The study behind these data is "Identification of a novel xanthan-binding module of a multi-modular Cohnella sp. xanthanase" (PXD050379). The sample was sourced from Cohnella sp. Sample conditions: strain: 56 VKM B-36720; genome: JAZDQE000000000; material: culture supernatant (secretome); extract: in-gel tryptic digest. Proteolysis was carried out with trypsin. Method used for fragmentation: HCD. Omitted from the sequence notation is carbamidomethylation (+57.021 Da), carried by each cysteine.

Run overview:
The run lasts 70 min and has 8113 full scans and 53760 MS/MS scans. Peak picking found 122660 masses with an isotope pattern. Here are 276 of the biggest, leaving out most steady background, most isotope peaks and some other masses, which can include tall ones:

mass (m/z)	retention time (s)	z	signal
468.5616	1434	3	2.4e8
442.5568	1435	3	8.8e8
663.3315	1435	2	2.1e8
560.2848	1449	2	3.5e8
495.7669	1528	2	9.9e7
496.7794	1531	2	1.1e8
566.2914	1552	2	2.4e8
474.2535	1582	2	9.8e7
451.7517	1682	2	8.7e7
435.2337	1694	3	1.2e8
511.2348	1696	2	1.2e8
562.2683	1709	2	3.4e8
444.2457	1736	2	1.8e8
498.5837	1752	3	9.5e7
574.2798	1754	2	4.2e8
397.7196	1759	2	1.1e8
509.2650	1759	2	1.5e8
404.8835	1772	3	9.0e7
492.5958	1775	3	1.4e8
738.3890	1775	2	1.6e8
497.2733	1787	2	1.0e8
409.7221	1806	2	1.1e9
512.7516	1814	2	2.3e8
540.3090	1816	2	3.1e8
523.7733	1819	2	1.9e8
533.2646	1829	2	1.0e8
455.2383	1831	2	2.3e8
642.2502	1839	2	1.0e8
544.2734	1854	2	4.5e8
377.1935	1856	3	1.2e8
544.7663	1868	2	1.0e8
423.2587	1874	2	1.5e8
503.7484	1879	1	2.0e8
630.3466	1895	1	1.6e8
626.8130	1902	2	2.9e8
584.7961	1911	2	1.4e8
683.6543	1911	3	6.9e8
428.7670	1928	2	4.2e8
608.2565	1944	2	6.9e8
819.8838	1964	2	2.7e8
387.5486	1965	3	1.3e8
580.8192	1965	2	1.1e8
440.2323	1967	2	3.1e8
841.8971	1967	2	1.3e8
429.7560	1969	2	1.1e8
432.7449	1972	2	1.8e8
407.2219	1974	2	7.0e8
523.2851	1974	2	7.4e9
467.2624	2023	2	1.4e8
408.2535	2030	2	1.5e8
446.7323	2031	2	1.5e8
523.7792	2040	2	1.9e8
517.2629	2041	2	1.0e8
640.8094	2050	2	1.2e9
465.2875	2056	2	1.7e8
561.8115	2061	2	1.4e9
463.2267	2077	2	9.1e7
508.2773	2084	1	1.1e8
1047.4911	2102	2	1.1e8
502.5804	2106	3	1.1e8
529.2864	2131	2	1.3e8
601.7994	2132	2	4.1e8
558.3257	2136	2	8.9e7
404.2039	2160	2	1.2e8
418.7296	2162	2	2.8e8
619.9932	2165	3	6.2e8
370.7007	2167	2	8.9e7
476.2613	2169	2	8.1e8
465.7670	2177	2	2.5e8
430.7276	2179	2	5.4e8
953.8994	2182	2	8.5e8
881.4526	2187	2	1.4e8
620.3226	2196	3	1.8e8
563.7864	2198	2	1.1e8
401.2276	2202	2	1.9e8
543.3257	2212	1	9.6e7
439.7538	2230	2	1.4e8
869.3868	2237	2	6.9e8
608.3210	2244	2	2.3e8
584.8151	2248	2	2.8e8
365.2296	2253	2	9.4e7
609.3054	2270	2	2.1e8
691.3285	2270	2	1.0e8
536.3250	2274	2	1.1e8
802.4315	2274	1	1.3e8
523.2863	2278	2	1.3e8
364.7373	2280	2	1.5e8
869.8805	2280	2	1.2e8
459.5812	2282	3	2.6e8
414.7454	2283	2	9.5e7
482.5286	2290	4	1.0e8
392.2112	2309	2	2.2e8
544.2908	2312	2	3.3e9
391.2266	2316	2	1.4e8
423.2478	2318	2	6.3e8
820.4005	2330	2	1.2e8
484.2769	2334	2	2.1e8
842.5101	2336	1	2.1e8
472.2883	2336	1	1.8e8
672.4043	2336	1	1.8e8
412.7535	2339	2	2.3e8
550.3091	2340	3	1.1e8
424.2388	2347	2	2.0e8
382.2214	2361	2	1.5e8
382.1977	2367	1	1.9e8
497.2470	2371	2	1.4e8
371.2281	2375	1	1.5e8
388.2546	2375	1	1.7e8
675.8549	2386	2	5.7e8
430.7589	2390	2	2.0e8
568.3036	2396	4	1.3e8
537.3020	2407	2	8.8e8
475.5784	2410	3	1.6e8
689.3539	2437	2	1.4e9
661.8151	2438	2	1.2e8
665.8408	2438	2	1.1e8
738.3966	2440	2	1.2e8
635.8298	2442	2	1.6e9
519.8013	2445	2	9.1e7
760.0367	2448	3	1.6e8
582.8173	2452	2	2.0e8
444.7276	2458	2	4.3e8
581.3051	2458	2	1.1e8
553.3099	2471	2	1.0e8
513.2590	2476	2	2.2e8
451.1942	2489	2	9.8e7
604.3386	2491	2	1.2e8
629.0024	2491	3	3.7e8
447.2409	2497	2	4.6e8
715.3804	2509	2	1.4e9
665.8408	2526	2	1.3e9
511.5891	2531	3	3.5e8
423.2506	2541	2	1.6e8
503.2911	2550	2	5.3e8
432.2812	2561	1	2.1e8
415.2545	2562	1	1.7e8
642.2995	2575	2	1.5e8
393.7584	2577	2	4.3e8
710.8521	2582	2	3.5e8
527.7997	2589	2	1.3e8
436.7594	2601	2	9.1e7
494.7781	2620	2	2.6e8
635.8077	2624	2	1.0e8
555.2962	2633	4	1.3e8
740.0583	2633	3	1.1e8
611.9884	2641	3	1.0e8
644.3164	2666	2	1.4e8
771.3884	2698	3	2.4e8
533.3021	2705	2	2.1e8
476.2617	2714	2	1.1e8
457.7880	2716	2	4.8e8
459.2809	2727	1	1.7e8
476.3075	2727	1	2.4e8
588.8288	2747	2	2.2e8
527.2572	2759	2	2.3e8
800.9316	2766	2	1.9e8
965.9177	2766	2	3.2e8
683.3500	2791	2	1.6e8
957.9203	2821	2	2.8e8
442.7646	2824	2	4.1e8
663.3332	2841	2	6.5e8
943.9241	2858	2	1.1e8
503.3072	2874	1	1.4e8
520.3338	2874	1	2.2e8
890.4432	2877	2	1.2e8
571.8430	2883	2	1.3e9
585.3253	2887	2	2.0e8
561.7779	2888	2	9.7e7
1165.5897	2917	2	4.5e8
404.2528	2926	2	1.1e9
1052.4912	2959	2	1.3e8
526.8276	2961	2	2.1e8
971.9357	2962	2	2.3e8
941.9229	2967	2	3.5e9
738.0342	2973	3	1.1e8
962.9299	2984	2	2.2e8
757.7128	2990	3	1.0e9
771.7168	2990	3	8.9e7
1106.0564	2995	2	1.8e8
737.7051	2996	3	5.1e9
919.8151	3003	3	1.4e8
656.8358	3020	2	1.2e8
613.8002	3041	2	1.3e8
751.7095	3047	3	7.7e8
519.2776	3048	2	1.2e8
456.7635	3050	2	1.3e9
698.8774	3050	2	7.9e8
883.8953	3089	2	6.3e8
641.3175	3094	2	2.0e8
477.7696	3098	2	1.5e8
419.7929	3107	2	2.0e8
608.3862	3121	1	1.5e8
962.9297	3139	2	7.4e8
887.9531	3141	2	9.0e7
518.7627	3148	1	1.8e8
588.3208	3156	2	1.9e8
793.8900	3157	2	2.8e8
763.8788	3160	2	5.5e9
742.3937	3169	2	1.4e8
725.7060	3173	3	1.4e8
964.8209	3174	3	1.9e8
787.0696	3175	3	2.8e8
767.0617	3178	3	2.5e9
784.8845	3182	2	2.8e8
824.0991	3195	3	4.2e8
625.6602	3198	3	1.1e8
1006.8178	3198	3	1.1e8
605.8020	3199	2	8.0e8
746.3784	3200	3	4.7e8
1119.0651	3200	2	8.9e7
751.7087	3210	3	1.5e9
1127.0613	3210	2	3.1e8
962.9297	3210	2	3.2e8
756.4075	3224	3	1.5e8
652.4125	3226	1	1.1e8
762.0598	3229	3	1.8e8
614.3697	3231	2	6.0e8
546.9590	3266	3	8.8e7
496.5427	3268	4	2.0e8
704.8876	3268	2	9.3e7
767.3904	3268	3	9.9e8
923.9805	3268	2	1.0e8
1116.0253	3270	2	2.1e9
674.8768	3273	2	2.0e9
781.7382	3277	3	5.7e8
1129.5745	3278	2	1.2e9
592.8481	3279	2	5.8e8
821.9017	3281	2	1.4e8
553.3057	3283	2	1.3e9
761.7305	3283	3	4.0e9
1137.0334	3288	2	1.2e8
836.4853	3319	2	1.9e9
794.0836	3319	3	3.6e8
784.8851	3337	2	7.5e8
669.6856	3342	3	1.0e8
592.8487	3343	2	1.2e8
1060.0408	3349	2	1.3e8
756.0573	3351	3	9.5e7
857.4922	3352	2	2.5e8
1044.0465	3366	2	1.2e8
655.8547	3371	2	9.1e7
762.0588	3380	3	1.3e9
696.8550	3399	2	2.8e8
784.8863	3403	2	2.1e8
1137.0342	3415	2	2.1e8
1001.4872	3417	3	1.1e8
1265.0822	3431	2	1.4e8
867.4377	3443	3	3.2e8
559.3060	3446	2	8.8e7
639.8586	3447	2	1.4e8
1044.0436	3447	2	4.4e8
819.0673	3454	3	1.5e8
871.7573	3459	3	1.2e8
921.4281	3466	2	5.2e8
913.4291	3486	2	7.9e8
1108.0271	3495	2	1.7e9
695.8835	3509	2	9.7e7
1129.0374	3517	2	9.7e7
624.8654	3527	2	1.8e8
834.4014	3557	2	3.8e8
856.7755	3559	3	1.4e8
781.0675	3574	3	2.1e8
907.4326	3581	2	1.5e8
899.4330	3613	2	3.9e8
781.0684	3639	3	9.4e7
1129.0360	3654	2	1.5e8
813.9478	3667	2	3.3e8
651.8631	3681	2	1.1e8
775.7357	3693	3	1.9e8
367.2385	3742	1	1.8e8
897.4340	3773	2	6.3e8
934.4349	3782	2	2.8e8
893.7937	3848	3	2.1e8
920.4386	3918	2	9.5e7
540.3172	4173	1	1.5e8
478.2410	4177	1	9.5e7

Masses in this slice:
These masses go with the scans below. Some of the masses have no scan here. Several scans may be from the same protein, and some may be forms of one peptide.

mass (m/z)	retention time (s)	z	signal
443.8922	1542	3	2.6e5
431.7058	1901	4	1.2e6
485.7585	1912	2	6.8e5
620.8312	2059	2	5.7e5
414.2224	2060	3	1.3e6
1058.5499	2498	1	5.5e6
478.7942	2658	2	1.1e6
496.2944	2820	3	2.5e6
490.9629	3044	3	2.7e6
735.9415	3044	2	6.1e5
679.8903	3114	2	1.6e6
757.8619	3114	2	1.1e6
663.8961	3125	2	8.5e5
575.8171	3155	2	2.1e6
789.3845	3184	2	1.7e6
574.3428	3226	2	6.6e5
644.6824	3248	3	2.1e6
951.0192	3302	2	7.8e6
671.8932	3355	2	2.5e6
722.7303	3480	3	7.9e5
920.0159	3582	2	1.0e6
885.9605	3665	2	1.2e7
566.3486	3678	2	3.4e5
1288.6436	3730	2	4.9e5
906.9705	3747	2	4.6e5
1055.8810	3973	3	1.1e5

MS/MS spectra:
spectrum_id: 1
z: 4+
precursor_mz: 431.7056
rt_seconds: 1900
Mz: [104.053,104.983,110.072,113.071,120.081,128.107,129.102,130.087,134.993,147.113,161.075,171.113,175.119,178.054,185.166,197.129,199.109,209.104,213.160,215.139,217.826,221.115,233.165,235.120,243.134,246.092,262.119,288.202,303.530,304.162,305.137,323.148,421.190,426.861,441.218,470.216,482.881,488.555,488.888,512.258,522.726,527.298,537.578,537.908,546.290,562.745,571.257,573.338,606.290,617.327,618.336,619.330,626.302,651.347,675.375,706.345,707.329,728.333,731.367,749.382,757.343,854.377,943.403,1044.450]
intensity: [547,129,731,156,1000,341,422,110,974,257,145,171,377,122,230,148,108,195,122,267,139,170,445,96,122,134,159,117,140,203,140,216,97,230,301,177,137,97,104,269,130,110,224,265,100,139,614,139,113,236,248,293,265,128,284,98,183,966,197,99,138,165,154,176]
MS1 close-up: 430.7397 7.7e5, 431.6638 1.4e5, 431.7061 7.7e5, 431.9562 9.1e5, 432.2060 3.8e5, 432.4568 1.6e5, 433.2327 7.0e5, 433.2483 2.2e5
Best match: LFNAHPTGEMNAHER 99%
From: succinate dehydrogenase (sdhB, A0ABT6TBZ9, Cohnella hashimotonis)
Ions assigned:
- 120.081: imm F
- 110.072: imm H
- 571.257: y10^2+
- 104.053: imm M
- 233.165: a2
- 175.119: y1
- 441.218: y3
- 512.258: y4
- 537.908: y14^3+ isotope
- 626.302: y5
- 426.861: y11^3+
- 537.578: y14^3+
- 323.148: internal NAH
- 304.162: y2
- 209.104: internal AH
- 470.216: internal FNAH
- 1044.450: y9
- 171.113: internal PT-CO
- 221.115: y3^2+
- 262.119: internal FN
- 943.403: y8
- 305.137: y5-NH3^2+
- 562.745: y10-NH3^2+
- 757.343: y6
- 246.092: internal MN
- 522.726: y9^2+
- 199.109: internal PT
- 488.888: y13^3+ isotope
- 488.555: y13^3+
- 235.120: internal HP

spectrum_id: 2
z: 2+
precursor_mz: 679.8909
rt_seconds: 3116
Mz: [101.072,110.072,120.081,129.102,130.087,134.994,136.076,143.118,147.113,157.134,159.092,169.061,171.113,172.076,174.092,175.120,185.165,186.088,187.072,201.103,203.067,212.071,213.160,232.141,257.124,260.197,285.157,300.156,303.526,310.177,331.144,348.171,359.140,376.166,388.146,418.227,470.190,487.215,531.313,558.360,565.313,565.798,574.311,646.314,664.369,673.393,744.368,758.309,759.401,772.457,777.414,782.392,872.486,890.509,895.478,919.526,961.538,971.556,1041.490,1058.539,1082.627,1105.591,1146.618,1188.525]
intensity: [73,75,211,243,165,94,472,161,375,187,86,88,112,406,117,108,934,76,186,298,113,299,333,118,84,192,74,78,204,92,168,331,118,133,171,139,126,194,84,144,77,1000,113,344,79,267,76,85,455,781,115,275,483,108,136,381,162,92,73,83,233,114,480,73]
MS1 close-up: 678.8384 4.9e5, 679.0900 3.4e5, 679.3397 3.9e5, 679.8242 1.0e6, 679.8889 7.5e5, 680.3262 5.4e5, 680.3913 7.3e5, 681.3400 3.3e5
Best match: IVGGAAIM[Oxidation]VLGVDK 99%
From: D-3-phosphoglycerate dehydrogenase (serA, A0ABT6TF53, Cohnella hashimotonis)
Ions assigned:
- 185.165: a2
- 872.486: y8-H2O
- 1146.618: y12
- 759.401: y7-H2O
- 147.113: y1
- 213.160: b2
- 129.102: y1-H2O
- 1082.627: y12-CH4SO
- 130.087: y1-NH3
- 961.538: y9
- 418.227: y4
- 777.414: y7
- 890.509: y8
- 531.313: y5
- 257.124: internal GGAA
- 186.088: internal GGA
- 285.157: internal VGGA

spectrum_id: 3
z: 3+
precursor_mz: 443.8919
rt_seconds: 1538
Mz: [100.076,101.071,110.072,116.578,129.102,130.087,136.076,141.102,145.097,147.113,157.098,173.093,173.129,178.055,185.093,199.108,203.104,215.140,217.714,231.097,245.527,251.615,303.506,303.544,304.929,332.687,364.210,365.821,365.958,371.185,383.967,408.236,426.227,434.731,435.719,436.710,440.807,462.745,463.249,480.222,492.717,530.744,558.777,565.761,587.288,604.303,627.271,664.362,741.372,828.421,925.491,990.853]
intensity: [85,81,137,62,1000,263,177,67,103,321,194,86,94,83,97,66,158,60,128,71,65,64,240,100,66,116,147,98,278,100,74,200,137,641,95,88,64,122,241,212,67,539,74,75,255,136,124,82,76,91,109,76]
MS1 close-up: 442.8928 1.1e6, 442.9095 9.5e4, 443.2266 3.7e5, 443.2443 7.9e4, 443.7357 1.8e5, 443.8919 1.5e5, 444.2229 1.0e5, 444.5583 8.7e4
Best match: GVITSMHDEKGR 99%
From: Pseudouridine synthase (KB449_10725, A0ABT6TFG1, Cohnella hashimotonis)
Ions assigned:
- 129.102: a2
- 530.744: y9^2+
- 587.288: y10^2+
- 480.222: y8^2+
- 157.098: b2
- 110.072: imm H
- 604.303: y5
- 371.185: y6^2+
- 436.710: y7^2+
- 741.372: y6

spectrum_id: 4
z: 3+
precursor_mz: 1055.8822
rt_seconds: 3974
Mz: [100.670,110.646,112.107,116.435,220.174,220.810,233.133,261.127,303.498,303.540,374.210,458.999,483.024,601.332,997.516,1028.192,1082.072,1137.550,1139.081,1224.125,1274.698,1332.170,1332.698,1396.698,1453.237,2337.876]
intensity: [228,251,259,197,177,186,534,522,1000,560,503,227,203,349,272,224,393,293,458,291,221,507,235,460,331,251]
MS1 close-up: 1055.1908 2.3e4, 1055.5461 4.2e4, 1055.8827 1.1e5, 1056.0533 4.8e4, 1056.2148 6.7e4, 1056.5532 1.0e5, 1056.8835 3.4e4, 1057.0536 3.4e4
Best match: M[Oxidation]LIEN[Deamidated]TGLNGTQIDLATLDESAEKVGFIR 50% or M[Oxidation]LIENTGLNGTQIDLATLDESAEKVGFIR picked at isotope +1 5%
The extra dalton could be deamidation or an isotope peak.
From: YugN family protein (KB449_15860, A0ABT6TIS2, Cohnella hashimotonis), if the peptide is right
Ions assigned (best match):
- 233.133: a2
- 261.127: b2
- 1332.170: y25^2+
- 374.210: b3
- 1396.698: y26^2+
- 1139.081: y21^2+
- 1082.072: y20^2+
- 1453.237: y27^2+
- 1224.125: y23^2+

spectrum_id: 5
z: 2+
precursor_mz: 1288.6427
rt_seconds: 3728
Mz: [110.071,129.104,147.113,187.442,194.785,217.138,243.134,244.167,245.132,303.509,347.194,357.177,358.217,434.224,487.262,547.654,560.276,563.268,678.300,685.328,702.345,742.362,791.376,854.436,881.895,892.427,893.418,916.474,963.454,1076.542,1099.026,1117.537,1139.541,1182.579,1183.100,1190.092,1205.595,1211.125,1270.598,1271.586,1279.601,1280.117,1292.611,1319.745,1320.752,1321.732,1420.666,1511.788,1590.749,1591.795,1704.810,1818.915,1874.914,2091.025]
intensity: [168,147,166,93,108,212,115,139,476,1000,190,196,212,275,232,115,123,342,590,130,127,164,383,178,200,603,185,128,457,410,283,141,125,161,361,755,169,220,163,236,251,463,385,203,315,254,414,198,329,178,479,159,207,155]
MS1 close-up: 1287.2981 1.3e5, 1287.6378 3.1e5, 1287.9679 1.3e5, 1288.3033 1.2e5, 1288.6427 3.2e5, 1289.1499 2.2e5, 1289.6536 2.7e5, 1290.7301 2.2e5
Best match: MLIENTGLNGTQIDLATLDESAEK 99%
From: YugN family protein (KB449_15860, A0ABT6TIS2, Cohnella hashimotonis)
Ions assigned:
- 892.427: y8
- 678.300: y6
- 1704.810: y16
- 245.132: b2
- 1280.117: precursor-NH3^2+
- 963.454: y9
- 1076.542: y10
- 791.376: y7
- 563.268: y5
- 434.224: y4
- 487.262: b4
- 217.138: a2
- 358.217: b3
- 1874.914: y18
- 357.177: internal IEN
- 347.194: y3
- 854.436: b8-H2O
- 147.113: y1
- 129.104: y1-H2O
- 685.328: b6-NH3
- 702.345: b6
- 243.134: internal IE

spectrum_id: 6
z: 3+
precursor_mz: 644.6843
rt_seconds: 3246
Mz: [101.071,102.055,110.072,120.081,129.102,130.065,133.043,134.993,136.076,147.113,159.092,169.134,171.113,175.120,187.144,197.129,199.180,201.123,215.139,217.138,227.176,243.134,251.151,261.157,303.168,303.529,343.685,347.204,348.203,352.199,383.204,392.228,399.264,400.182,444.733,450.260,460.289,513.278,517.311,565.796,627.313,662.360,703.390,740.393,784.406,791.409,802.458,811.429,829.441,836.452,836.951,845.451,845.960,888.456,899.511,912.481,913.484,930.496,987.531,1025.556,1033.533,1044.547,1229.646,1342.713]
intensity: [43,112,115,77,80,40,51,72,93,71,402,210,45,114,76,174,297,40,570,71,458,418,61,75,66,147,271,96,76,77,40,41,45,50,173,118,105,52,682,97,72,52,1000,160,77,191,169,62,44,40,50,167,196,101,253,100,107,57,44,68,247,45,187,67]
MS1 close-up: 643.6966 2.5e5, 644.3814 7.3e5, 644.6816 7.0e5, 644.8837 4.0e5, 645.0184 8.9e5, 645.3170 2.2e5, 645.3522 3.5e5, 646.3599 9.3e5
Best match: LEPLHLSNEPVWGITAR 99%
From: PhoH family protein (KB449_16495, A0ABT6TIB2, Cohnella hashimotonis)
Ions assigned:
- 703.390: y6
- 517.311: y5
- 215.139: a2
- 243.134: b2
- 159.092: imm W
- 343.685: y6-NH3^2+
- 899.511: y8
- 1033.533: b9
- 169.134: internal PV-CO
- 1229.646: b11
- 197.129: internal PV
- 802.458: y7
- 845.451: y15^2+
- 740.393: y13^2+
- 450.260: y8^2+
- 110.072: imm H
- 175.120: y1
- 102.055: imm E
- 460.289: y4
- 565.796: b10^2+
- 347.204: y3
- 352.199: y6^2+
- 348.203: internal PLH
- 1342.713: y12
- 251.151: internal LH
- 662.360: internal PLHLSN
- 836.951: y15-NH3^2+
- 171.113: internal GI
- 836.452: y15-H2O^2+
- 201.123: internal LS

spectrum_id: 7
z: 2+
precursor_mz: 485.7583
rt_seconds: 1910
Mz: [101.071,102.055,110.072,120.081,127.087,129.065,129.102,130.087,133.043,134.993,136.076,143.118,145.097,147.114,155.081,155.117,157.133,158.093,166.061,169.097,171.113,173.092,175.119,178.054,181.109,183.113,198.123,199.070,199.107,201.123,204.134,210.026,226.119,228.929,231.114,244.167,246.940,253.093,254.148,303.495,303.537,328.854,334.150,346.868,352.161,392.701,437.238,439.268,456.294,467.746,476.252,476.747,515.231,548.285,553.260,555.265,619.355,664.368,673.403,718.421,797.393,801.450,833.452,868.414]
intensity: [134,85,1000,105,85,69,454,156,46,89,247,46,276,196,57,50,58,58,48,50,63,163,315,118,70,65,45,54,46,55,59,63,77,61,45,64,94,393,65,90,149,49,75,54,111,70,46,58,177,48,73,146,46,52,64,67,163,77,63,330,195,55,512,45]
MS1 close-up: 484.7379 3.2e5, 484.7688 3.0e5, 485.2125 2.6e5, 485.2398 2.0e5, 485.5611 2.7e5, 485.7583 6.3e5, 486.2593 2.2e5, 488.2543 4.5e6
Best match: DHVIDFPK 30%
From: ABC transporter substrate-binding protein (KB449_09385, A0ABT6TEC3, Cohnella hashimotonis), if the peptide is right
Ions assigned:
- 110.072: imm H
- 129.102: y1-H2O
- 253.093: b2
- 718.421: y6
- 147.114: y1
- 619.355: y5
- 130.087: y1-NH3
- 476.747: precursor-H2O^2+
- 352.161: b3
- 120.081: imm F
- 334.150: b3-H2O
- 244.167: y2

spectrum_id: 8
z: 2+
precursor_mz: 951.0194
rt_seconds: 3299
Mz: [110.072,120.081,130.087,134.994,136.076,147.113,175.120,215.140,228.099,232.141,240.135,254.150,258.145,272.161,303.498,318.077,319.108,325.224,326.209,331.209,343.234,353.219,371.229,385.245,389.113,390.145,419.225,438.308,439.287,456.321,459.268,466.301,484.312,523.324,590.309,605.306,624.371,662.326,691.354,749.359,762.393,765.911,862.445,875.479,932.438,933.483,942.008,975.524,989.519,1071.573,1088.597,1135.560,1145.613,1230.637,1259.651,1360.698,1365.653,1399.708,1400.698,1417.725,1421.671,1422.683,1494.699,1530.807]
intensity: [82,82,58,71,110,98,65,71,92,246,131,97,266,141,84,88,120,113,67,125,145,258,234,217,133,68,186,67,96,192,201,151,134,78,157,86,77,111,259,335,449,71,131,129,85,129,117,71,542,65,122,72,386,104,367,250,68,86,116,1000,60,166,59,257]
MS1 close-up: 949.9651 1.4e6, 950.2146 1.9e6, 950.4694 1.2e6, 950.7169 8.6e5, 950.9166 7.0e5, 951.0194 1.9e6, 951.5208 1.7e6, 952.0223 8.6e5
Best match: VGTLLGTNGVNIATMQVGR 99%
From: D-3-phosphoglycerate dehydrogenase (serA, A0ABT6TF53, Cohnella hashimotonis)
Ions assigned:
- 1417.725: y14
- 989.519: y9
- 762.393: y7
- 1145.613: y11
- 1259.651: y12
- 258.145: b3
- 691.354: y6
- 353.219: b4-H2O
- 1530.807: y15
- 1360.698: y13
- 232.141: y2
- 371.229: b4
- 385.245: internal GTLL
- 459.268: y4
- 456.321: a5
- 590.309: y5
- 466.301: b5-H2O
- 343.234: a4
- 272.161: internal GTL
- 484.312: b5
- 240.135: b3-H2O
- 875.479: y8
- 331.209: y3
- 1088.597: y10
- 942.008: precursor-H2O^2+
- 1400.698: y14-NH3
- 254.150: internal GTL-H2O
- 1399.708: y14-H2O
- 523.324: b6-H2O
- 624.371: b7-H2O
- 215.140: internal TL
- 765.911: y15^2+
- 175.120: y1
- 1071.573: y10-NH3

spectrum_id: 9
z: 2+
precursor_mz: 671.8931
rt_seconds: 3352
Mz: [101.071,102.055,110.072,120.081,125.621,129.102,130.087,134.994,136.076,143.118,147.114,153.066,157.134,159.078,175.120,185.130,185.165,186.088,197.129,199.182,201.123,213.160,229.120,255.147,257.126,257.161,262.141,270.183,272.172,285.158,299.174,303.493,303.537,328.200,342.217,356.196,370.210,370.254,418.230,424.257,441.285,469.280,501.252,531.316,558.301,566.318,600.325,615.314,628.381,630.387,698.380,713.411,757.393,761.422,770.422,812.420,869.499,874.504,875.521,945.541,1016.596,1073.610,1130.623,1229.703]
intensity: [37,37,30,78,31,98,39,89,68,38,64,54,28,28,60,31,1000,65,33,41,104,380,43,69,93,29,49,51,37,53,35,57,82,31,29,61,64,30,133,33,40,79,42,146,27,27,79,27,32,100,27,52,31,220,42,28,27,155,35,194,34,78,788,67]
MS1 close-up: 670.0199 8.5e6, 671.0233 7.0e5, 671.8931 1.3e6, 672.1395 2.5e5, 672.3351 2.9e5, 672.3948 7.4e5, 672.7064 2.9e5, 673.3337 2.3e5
Compared with scan 2, this peptide measures about 16.00 Da lighter. Recurring here: scan 2's b2, y1, y4 and y5. Shifted by that mass: scan 2's y7 to 761.422, y8 to 874.504, y9 to 945.541, y12 to 1130.623.
Best match: IVGGAAIMVLGVDK 99%
From: D-3-phosphoglycerate dehydrogenase (serA, A0ABT6TF53, Cohnella hashimotonis)
Ions assigned:
- 185.165: a2
- 1130.623: y12
- 213.160: b2
- 761.422: y7
- 945.541: y9
- 874.504: y8
- 531.316: y5
- 418.230: y4
- 630.387: y6
- 129.102: y1-H2O
- 257.126: internal GGAA
- 469.280: b6
- 1073.610: y11
- 1229.703: y13
- 186.088: internal GGA
- 147.114: y1
- 285.158: internal VGGA
- 713.411: b8
- 270.183: b3
- 262.141: y2
- 441.285: a6
- 130.087: y1-NH3
- 1016.596: y10
- 185.130: internal AI
- 157.134: internal AI-CO

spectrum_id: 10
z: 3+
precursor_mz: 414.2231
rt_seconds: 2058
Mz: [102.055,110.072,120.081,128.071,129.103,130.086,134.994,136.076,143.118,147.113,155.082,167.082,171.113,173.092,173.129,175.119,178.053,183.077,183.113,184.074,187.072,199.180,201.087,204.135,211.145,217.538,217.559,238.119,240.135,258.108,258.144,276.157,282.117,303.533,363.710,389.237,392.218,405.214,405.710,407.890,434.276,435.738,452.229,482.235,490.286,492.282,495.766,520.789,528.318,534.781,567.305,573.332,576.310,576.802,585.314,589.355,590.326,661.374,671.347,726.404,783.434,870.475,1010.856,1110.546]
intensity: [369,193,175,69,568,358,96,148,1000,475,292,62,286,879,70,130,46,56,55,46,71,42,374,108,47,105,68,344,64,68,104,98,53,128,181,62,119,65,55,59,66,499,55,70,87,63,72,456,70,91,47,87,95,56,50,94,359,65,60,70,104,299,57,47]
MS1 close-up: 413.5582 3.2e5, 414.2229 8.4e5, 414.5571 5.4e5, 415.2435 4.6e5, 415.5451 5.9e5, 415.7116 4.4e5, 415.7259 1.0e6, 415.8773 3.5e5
Best match: AEGISGHVTLEK 99%
From: PhoH family protein (KB449_16495, A0ABT6TIB2, Cohnella hashimotonis)
Ions assigned:
- 143.118: internal GI-CO
- 173.092: a2
- 129.103: y1-H2O
- 435.738: y8^2+
- 147.113: y1
- 520.789: y10^2+
- 201.087: b2
- 102.055: imm E
- 130.086: y1-NH3
- 870.475: y8
- 171.113: internal GI
- 110.072: imm H
- 363.710: y6^2+
- 392.218: y7^2+
- 258.144: y2-H2O
- 783.434: y7
- 276.157: y2
- 576.310: y11-H2O^2+
- 589.355: y5
- 490.286: y4
- 187.072: internal EG
- 726.404: y6
- 258.108: b3
- 492.282: y9^2+
- 389.237: y3
- 576.802: y11-NH3^2+
- 183.077: b2-H2O
- 282.117: internal SGH
- 585.314: y11^2+

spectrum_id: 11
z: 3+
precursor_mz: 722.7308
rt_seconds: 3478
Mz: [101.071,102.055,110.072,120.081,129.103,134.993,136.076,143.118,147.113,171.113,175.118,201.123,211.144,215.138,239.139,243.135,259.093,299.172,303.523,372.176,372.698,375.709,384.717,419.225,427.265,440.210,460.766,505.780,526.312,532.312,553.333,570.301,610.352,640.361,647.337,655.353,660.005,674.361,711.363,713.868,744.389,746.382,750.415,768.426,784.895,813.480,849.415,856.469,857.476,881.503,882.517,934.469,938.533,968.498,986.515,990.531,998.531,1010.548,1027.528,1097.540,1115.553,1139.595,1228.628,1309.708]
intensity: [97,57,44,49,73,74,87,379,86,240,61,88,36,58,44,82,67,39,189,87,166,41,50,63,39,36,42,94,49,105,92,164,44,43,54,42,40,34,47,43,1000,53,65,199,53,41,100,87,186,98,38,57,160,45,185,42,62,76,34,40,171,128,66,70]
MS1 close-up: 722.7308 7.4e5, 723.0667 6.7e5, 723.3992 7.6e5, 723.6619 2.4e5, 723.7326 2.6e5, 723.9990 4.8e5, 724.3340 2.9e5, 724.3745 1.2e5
Best match: AVPKDVLSQLEELPDLNSAK 99%
From: D-3-phosphoglycerate dehydrogenase (serA, A0ABT6TF53, Cohnella hashimotonis)
Ions assigned:
- 744.389: y7
- 143.118: a2
- 171.113: b2
- 857.476: y8
- 986.515: y9
- 1115.553: y10
- 372.698: y7^2+
- 938.533: b9
- 532.312: y5
- 101.071: imm Q
- 553.333: internal PKDVL
- 201.123: y2-NH3
- 372.176: internal LEE
- 147.113: y1
- 243.135: internal LE
- 129.103: y1-H2O
- 1309.708: b12
- 259.093: internal EE
- 419.225: y4
- 998.531: y18^2+
- 215.138: internal LE-CO
- 102.055: imm E
- 647.337: y6
- 526.312: b10^2+
- 968.498: y9-H2O
- 610.352: b6
- 655.353: b12^2+
- 460.766: b9-H2O^2+
- 1097.540: y10-H2O
- 211.144: internal LP

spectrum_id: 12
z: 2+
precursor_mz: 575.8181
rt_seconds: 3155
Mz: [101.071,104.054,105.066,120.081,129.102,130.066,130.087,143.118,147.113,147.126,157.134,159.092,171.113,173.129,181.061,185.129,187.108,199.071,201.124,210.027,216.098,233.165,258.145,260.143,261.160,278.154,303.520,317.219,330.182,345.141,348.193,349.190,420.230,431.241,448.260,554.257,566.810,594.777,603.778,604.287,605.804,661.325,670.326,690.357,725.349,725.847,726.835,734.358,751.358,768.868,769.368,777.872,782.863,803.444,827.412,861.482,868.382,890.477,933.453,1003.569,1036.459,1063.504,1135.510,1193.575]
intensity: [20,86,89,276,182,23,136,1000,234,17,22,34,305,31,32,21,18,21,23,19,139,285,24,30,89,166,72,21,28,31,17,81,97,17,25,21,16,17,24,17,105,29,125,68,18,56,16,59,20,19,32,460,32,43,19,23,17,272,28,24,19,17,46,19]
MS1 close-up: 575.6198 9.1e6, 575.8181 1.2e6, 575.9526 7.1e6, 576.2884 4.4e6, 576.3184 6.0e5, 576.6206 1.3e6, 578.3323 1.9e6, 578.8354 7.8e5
Best match: FLSINQMGLK 99%
From: PhoH family protein (KB449_16495, A0ABT6TIB2, Cohnella hashimotonis)
Ions assigned:
- 233.165: a2
- 120.081: imm F
- 890.477: y8
- 147.113: y1
- 129.102: y1-H2O
- 130.087: y1-NH3
- 261.160: b2
- 104.054: imm M
- 690.357: y6
- 803.444: y7
- 330.182: b3-H2O
- 448.260: y4
- 1003.569: y9
- 317.219: y3
- 101.071: imm Q
- 348.193: b3
- 566.810: precursor-H2O^2+

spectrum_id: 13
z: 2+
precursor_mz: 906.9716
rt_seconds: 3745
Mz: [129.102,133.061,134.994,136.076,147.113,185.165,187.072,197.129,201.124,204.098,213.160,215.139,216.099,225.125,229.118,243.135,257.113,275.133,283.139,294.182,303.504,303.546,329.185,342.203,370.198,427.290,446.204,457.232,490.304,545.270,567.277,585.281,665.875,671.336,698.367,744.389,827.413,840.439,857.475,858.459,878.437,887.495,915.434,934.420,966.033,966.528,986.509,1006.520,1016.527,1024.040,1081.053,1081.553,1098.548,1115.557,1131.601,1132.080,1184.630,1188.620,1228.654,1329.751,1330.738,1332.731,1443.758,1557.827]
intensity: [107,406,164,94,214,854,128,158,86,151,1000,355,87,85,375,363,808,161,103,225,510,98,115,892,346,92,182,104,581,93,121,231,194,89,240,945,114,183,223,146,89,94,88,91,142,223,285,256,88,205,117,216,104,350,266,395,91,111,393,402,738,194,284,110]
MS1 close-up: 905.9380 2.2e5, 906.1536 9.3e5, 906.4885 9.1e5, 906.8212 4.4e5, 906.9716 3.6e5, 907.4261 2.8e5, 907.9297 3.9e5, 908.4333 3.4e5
Compared with scan 11, the neutral mass is about 353.24 Da lighter. The peaks in common include that scan's y1, y7, y8, y9 and y10. Shifted by that mass: that scan's b6 to 257.113 (b2 here), b9 to 585.281 (b5 here).
Best match: [Acetyl]-DVLSQLEELPDLNSAK 75%
From: D-3-phosphoglycerate dehydrogenase (serA, A0ABT6TF53, Cohnella hashimotonis), if the peptide is right
Ions assigned:
- 744.389: y7
- 342.203: a3
- 257.113: b2
- 1228.654: y11
- 229.118: a2
- 1115.557: y10
- 370.198: b3
- 986.509: y9
- 1443.758: y13
- 698.367: b6
- 585.281: b5
- 857.475: y8
- 147.113: y1
- 840.439: y8-NH3
- 567.277: b5-H2O
- 329.185: internal LSQ
- 827.413: b7
- 129.102: y1-H2O
- 457.232: b4
- 1098.548: y10-NH3
- 201.124: y2-NH3

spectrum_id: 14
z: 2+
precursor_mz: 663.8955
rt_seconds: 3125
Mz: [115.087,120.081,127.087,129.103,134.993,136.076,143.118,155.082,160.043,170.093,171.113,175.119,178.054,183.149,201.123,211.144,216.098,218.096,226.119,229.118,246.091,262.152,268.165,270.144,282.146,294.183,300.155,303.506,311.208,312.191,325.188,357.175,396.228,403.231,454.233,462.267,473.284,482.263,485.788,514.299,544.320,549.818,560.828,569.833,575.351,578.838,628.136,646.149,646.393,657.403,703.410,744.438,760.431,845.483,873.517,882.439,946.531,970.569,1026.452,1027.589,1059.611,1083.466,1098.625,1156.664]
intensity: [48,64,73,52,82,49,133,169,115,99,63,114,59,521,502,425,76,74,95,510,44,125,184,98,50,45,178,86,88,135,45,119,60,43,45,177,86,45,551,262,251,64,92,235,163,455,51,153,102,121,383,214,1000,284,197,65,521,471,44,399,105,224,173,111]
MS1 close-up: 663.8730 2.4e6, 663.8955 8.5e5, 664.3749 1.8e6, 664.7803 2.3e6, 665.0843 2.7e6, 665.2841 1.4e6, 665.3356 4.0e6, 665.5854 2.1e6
Best match: GIPLTTSIAAINR 99%
From: succinate dehydrogenase (sdhB, A0ABT6TBZ9, Cohnella hashimotonis)
Ions assigned:
- 946.531: y9
- 578.838: y11^2+
- 845.483: y8
- 544.320: y5
- 569.833: y11-H2O^2+
- 744.438: y7
- 268.165: b3
- 312.191: internal PLT
- 143.118: a2
- 657.403: y6
- 175.119: y1
- 1156.664: y11
- 1059.611: y10
- 473.284: y4
- 171.113: b2
- 294.183: internal PLT-H2O

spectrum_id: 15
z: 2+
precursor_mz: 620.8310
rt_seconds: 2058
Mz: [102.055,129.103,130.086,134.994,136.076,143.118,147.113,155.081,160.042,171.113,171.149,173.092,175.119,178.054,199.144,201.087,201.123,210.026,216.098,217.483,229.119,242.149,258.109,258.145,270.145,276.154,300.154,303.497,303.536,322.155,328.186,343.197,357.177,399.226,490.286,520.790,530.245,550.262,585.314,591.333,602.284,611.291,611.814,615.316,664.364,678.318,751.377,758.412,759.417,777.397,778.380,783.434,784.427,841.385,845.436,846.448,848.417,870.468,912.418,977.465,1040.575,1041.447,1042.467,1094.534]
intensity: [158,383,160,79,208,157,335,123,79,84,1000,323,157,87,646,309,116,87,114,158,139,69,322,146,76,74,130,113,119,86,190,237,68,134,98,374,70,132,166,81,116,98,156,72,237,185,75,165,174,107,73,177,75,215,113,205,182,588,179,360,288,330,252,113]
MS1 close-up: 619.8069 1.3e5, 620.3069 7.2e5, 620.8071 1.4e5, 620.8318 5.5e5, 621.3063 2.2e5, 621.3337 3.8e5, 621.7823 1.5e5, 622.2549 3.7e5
The same neutral mass as scan 10, in a different charge state and at about the same time. Recurring here: scan 10's b3, y1, y2, y4, y7, y8, y10^2+ and y11^2+.
Best match: AEGISGHVTLEK 99%
From: PhoH family protein (KB449_16495, A0ABT6TIB2, Cohnella hashimotonis)
Ions assigned:
- 870.468: y8
- 129.103: y1-H2O
- 520.790: y10^2+
- 147.113: y1
- 173.092: a2
- 258.109: b3
- 201.087: b2
- 1040.575: y10
- 783.434: y7
- 585.314: y11^2+
- 130.086: y1-NH3
- 102.055: imm E
- 258.145: y2-H2O
- 300.154: internal EGI
- 490.286: y4
- 751.377: b8
- 276.154: y2
Likely interfering peptide: VVEAYQEVM[Oxidation]R (2+, m/z 620.31): y1 175.119, b2 199.144, y2 322.155, b3 328.186, b4 399.226, y4 550.262, y6 841.385, y7 912.418

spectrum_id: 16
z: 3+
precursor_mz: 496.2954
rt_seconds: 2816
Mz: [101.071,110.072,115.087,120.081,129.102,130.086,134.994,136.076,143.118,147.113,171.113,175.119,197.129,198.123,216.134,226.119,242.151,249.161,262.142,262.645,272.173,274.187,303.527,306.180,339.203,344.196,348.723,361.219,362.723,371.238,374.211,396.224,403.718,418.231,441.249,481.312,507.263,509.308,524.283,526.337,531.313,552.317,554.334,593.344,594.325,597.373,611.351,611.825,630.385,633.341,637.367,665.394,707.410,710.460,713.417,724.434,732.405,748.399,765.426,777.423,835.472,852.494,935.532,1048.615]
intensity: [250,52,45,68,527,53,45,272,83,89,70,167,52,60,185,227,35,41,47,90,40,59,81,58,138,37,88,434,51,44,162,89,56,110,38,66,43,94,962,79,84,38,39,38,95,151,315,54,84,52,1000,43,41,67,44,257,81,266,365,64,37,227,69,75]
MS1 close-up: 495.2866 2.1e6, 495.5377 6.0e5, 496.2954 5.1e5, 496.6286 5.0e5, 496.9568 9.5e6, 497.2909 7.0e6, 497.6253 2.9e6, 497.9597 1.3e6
Relative to scan 2, this peptide measures about 128.10 Da heavier. The peaks in common include scan 2's y1, y4, y5 and y7.
Best match: KIVGGAAIM[Oxidation]VLGVDK 90%
From: D-3-phosphoglycerate dehydrogenase (serA, A0ABT6TF53, Cohnella hashimotonis)
Ions assigned:
- 129.102: y1-H2O
- 597.373: b7
- 418.231: y4
- 509.308: b6-NH3
- 147.113: y1
- 531.313: y5
- 630.385: y6
- 526.337: b6
- 710.460: b8
- 777.423: y7
- 130.086: y1-NH3
- 262.142: y2

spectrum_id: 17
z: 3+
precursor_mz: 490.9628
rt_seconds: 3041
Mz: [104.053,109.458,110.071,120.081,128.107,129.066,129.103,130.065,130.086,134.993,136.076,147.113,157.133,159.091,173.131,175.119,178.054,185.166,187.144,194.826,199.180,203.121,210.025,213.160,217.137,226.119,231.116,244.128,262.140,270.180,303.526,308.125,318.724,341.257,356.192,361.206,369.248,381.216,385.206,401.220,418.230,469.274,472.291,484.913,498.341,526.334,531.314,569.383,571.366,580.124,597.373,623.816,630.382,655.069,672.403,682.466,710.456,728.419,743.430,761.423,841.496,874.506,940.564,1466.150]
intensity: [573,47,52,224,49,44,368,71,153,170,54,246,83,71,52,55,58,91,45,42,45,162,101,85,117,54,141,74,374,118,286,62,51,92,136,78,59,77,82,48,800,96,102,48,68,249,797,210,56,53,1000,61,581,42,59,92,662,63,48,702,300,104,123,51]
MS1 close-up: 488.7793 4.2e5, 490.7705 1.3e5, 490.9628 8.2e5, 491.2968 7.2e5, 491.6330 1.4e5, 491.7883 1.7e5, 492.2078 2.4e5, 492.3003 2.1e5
Compared with scan 16, the neutral mass is about 16.00 Da lighter. Recurring here: scan 16's b6, b7, b8, y1, y2, y4, y5 and y6. Shifted by that mass: that scan's y7 to 761.423.
Best match: KIVGGAAIMVLGVDK 99%
From: D-3-phosphoglycerate dehydrogenase (serA, A0ABT6TF53, Cohnella hashimotonis)
Ions assigned:
- 597.373: b7
- 418.230: y4
- 531.314: y5
- 761.423: y7
- 710.456: b8
- 630.382: y6
- 104.053: imm M
- 262.140: y2
- 129.103: y1-H2O
- 841.496: b9
- 526.334: b6
- 147.113: y1
- 203.121: internal MV-CO
- 130.086: y1-NH3
- 231.116: internal MV
- 940.564: b10
- 270.180: internal IVG
- 874.506: y8
- 341.257: b3
- 682.466: a8
- 185.166: internal IV-CO
- 213.160: internal IV
- 385.206: internal LGVD
- 361.206: y3
- 381.216: y7^2+
- 244.128: y2-H2O
- 498.341: a6
- 369.248: internal VLGV
- 401.220: internal MVLG
- 129.066: internal GA

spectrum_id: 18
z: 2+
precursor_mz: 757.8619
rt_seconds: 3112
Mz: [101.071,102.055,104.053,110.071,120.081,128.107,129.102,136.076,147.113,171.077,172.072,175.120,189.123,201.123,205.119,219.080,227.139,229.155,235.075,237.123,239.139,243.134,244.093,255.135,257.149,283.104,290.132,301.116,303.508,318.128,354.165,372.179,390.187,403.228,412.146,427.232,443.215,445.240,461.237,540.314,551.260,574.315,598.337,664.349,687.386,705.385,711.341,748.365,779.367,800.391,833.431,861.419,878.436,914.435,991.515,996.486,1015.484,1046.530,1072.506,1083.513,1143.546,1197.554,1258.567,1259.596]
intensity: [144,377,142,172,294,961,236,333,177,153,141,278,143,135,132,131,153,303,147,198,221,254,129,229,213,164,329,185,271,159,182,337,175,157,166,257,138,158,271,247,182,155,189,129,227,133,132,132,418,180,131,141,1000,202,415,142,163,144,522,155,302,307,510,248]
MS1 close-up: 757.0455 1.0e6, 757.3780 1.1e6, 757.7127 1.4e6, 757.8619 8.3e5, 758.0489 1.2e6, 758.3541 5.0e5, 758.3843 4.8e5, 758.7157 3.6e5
Best match: [Acetyl]-LTDAGTNSDYFLR 80%
From: YugN family protein (KB449_15860, A0ABT6TIS2, Cohnella hashimotonis), if the peptide is right
Ions assigned:
- 128.107: a1
- 1072.506: y9
- 1258.567: y11
- 372.179: b3
- 136.076: imm Y
- 229.155: a2
- 1143.546: y10
- 120.081: imm F
- 175.120: y1
- 239.139: b2-H2O
- 257.149: b2
- 914.435: y7
- 598.337: y4
- 354.165: b3-H2O
- 800.391: y6
- 1015.484: y8
- 443.215: b4
- 244.093: internal DAG

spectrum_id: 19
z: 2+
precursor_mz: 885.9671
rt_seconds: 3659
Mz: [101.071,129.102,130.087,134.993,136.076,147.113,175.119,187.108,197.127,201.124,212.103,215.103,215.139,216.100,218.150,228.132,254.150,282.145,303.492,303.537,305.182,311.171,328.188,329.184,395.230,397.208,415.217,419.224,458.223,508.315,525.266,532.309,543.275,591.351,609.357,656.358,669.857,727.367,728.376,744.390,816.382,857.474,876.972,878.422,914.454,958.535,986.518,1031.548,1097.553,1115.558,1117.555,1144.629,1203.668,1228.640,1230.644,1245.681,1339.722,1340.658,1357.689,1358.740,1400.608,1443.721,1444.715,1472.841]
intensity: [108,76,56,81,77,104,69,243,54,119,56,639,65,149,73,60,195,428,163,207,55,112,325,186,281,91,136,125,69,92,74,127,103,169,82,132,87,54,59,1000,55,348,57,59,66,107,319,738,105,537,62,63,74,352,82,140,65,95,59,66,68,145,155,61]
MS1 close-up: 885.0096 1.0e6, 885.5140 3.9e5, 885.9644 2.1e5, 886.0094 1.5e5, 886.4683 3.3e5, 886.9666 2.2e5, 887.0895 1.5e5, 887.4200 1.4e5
Relative to scan 11, this peptide measures about 395.25 Da lighter. The peaks in common include that scan's y1, y4, y5, y7, y8, y9 and y10. Moved by the same mass: scan 11's b6 to 215.103 (b2 here), b9 to 543.275 (b5 here), b12 to 914.454 (b8 here).
Best match: DVLSQLEELPDLNSAK 90%
From: D-3-phosphoglycerate dehydrogenase (serA, A0ABT6TF53, Cohnella hashimotonis)
Ions assigned:
- 744.390: y7
- 215.103: b2
- 1115.558: y10
- 1228.640: y11
- 857.474: y8
- 328.188: b3
- 986.518: y9
- 187.108: a2
- 329.184: internal LSQ
- 1444.715: y13 isotope
- 216.100: internal SQ
- 1443.721: y13
- 415.217: b4
- 656.358: b6
- 532.309: y5
- 419.224: y4
- 201.124: y2-NH3
- 311.171: internal LSQ-H2O
- 101.071: imm Q
- 1097.553: y10-H2O
- 147.113: y1
- 543.275: b5
- 397.208: b4-H2O
- 669.857: y12-H2O^2+
- 129.102: y1-H2O
- 525.266: b5-H2O
- 218.150: y2
- 458.223: internal SQLE
- 914.454: b8
- 228.132: internal LN
- 130.087: y1-NH3
- 305.182: y3
- 727.367: y7-NH3

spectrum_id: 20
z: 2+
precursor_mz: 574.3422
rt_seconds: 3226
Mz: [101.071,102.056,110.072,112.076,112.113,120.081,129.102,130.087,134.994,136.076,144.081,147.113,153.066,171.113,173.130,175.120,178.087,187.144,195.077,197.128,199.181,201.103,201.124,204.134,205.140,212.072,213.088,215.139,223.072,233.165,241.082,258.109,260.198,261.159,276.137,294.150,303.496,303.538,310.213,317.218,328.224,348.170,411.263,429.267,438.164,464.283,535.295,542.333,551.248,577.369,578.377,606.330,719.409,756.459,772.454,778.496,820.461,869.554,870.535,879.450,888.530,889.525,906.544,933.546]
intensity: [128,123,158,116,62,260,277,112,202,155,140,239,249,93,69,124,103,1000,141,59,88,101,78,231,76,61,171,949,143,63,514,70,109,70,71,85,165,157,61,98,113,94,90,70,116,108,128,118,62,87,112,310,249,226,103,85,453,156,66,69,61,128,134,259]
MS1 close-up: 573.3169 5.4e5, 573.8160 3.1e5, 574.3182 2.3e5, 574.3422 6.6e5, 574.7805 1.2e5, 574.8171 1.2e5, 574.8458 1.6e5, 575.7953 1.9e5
Best match: TLITLAAGLM[Oxidation]K 99%
From: PhoH family protein (KB449_16495, A0ABT6TIB2, Cohnella hashimotonis)
Ions assigned:
- 187.144: a2
- 215.139: b2
- 820.461: y8
- 606.330: y6
- 129.102: y1-H2O
- 933.546: y9
- 719.409: y7
- 147.113: y1
- 756.459: y8-CH4SO
- 535.295: y5
- 542.333: y6-CH4SO
- 328.224: b3
- 130.087: y1-NH3
- 411.263: b4-H2O
- 294.150: y2
- 276.137: y2-H2O
- 429.267: b4
- 310.213: b3-H2O
- 197.128: b2-H2O

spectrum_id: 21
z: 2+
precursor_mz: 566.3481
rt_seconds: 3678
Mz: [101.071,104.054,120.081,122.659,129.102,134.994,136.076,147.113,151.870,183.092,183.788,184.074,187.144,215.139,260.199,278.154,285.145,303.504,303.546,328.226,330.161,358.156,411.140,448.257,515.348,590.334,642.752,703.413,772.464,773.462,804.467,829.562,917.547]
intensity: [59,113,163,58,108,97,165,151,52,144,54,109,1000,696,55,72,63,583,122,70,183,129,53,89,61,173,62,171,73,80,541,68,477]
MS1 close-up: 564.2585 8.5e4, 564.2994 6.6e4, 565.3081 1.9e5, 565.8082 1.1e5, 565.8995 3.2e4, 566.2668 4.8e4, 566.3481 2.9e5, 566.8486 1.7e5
Against scan 20, the neutral mass is about 15.99 Da lighter. Shared peaks include scan 20's b2, b3 and y1. Shifted by that mass: scan 20's y2 to 278.154, y6 to 590.334, y7 to 703.413, y8 to 804.467, y9 to 917.547.
Best match: TLITLAAGLMK 99%
From: PhoH family protein (KB449_16495, A0ABT6TIB2, Cohnella hashimotonis)
Ions assigned:
- 187.144: a2
- 215.139: b2
- 804.467: y8
- 917.547: y9
- 590.334: y6
- 703.413: y7
- 147.113: y1
- 104.054: imm M
- 129.102: y1-H2O
- 448.257: y4
- 278.154: y2
- 328.226: b3

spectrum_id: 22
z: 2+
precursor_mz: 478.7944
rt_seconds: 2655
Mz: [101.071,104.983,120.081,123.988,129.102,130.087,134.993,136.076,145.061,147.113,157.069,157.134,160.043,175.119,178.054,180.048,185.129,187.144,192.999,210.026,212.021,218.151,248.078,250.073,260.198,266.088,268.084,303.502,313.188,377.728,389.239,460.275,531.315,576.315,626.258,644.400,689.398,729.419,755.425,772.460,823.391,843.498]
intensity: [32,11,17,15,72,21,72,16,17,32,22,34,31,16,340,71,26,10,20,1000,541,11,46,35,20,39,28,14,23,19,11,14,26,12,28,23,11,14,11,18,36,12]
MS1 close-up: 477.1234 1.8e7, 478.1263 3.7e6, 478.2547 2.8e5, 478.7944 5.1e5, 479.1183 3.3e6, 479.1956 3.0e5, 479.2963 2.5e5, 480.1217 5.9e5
Best match: LAQLAAEKL 90%
From: PhoH family protein (KB449_16495, A0ABT6TIB2, Cohnella hashimotonis)
Ions assigned:
- 157.134: a2
- 101.071: imm Q
- 531.315: y5
- 185.129: b2
- 313.188: b3
- 644.400: y6
- 260.198: y2
- 377.728: y7-H2O^2+
- 772.460: y7
- 460.275: y4
- 843.498: y8
- 755.425: y7-NH3
- 389.239: y3

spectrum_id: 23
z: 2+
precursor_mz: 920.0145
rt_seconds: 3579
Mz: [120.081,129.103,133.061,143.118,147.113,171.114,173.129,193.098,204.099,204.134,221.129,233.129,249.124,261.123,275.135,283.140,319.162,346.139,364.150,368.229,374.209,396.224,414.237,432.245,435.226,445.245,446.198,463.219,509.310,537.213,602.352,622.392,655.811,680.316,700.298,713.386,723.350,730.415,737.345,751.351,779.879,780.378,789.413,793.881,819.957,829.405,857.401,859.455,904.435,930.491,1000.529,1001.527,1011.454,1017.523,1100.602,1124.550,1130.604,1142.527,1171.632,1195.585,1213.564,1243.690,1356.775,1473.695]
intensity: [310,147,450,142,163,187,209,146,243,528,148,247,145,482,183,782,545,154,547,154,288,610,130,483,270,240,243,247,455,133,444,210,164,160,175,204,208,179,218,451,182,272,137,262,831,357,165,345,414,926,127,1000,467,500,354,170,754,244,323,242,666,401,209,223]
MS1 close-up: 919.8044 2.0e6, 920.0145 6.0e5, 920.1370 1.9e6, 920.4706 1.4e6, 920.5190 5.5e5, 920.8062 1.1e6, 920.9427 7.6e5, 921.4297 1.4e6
Best match: SIPGQLIIIDEAQNLSK 99%
From: PhoH family protein (KB449_16495, A0ABT6TIB2, Cohnella hashimotonis)
Ions assigned:
- 819.957: y15^2+
- 1130.604: y10
- 1017.523: y9
- 904.435: y8
- 1243.690: y11
- 1356.775: y12
- 173.129: a2
- 147.113: y1
- 129.103: y1-H2O
- 789.413: y7

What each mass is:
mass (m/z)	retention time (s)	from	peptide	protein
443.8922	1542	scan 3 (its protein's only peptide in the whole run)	GVITSMHDEKGR	Pseudouridine synthase (A0ABT6TFG1) (rests on one peptide)
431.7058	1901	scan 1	LFNAHPTGEMNAHER	sdhB
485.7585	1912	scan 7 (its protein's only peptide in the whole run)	DHVIDFPK (only a guess)	ABC transporter substrate-binding protein (A0ABT6TEC3), if the peptide is right (rests on one peptide)
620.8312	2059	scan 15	AEGISGHVTLEK	PhoH family protein (A0ABT6TIB2)
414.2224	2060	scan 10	AEGISGHVTLEK	PhoH family protein (A0ABT6TIB2)
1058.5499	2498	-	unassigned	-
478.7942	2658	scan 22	LAQLAAEKL	PhoH family protein (A0ABT6TIB2)
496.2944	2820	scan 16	KIVGGAAIM[Oxidation]VLGVDK	serA
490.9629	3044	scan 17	KIVGGAAIMVLGVDK	serA
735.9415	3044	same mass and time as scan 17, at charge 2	KIVGGAAIMVLGVDK	serA
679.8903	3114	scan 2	IVGGAAIM[Oxidation]VLGVDK	serA
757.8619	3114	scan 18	[Acetyl]-LTDAGTNSDYFLR (uncertain)	YugN family protein (A0ABT6TIS2), if the peptide is right
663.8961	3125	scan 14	GIPLTTSIAAINR	sdhB
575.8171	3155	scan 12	FLSINQMGLK	PhoH family protein (A0ABT6TIB2)
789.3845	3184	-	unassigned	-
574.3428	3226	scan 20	TLITLAAGLM[Oxidation]K	PhoH family protein (A0ABT6TIB2)
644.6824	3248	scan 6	LEPLHLSNEPVWGITAR	PhoH family protein (A0ABT6TIB2)
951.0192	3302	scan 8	VGTLLGTNGVNIATMQVGR	serA
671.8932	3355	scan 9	IVGGAAIMVLGVDK	serA
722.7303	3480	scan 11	AVPKDVLSQLEELPDLNSAK	serA
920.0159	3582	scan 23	SIPGQLIIIDEAQNLSK	PhoH family protein (A0ABT6TIB2)
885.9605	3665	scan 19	DVLSQLEELPDLNSAK	serA
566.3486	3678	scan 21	TLITLAAGLMK	PhoH family protein (A0ABT6TIB2)
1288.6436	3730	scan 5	MLIENTGLNGTQIDLATLDESAEK	YugN family protein (A0ABT6TIS2)
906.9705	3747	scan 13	[Acetyl]-DVLSQLEELPDLNSAK (uncertain)	serA, if the peptide is right
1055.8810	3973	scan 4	M[Oxidation]LIEN[Deamidated]TGLNGTQIDLATLDESAEKVGFIR (uncertain)	YugN family protein (A0ABT6TIS2), if the peptide is right

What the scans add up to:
- Scans 1 and 14: 2 peptides of succinate dehydrogenase (sdhB, A0ABT6TBZ9, Cohnella hashimotonis). These scans cover residues 191-205 and 232-244 of its 257 residues.
- Scans 2, 8, 9, 11, 16, 17 and 19: 5 peptides of D-3-phosphoglycerate dehydrogenase (serA, A0ABT6TF53, Cohnella hashimotonis). These scans cover residues 472-525 of its 530 residues. Scan 13 may belong here too.
- Scans 6, 10, 12, 15, 20, 21, 22 and 23: 6 peptides of PhoH family protein (KB449_16495, A0ABT6TIB2, Cohnella hashimotonis). These scans cover residues 181-190, 222-238, 268-278, 357-373, 419-430 and 436-444 of its 444 residues.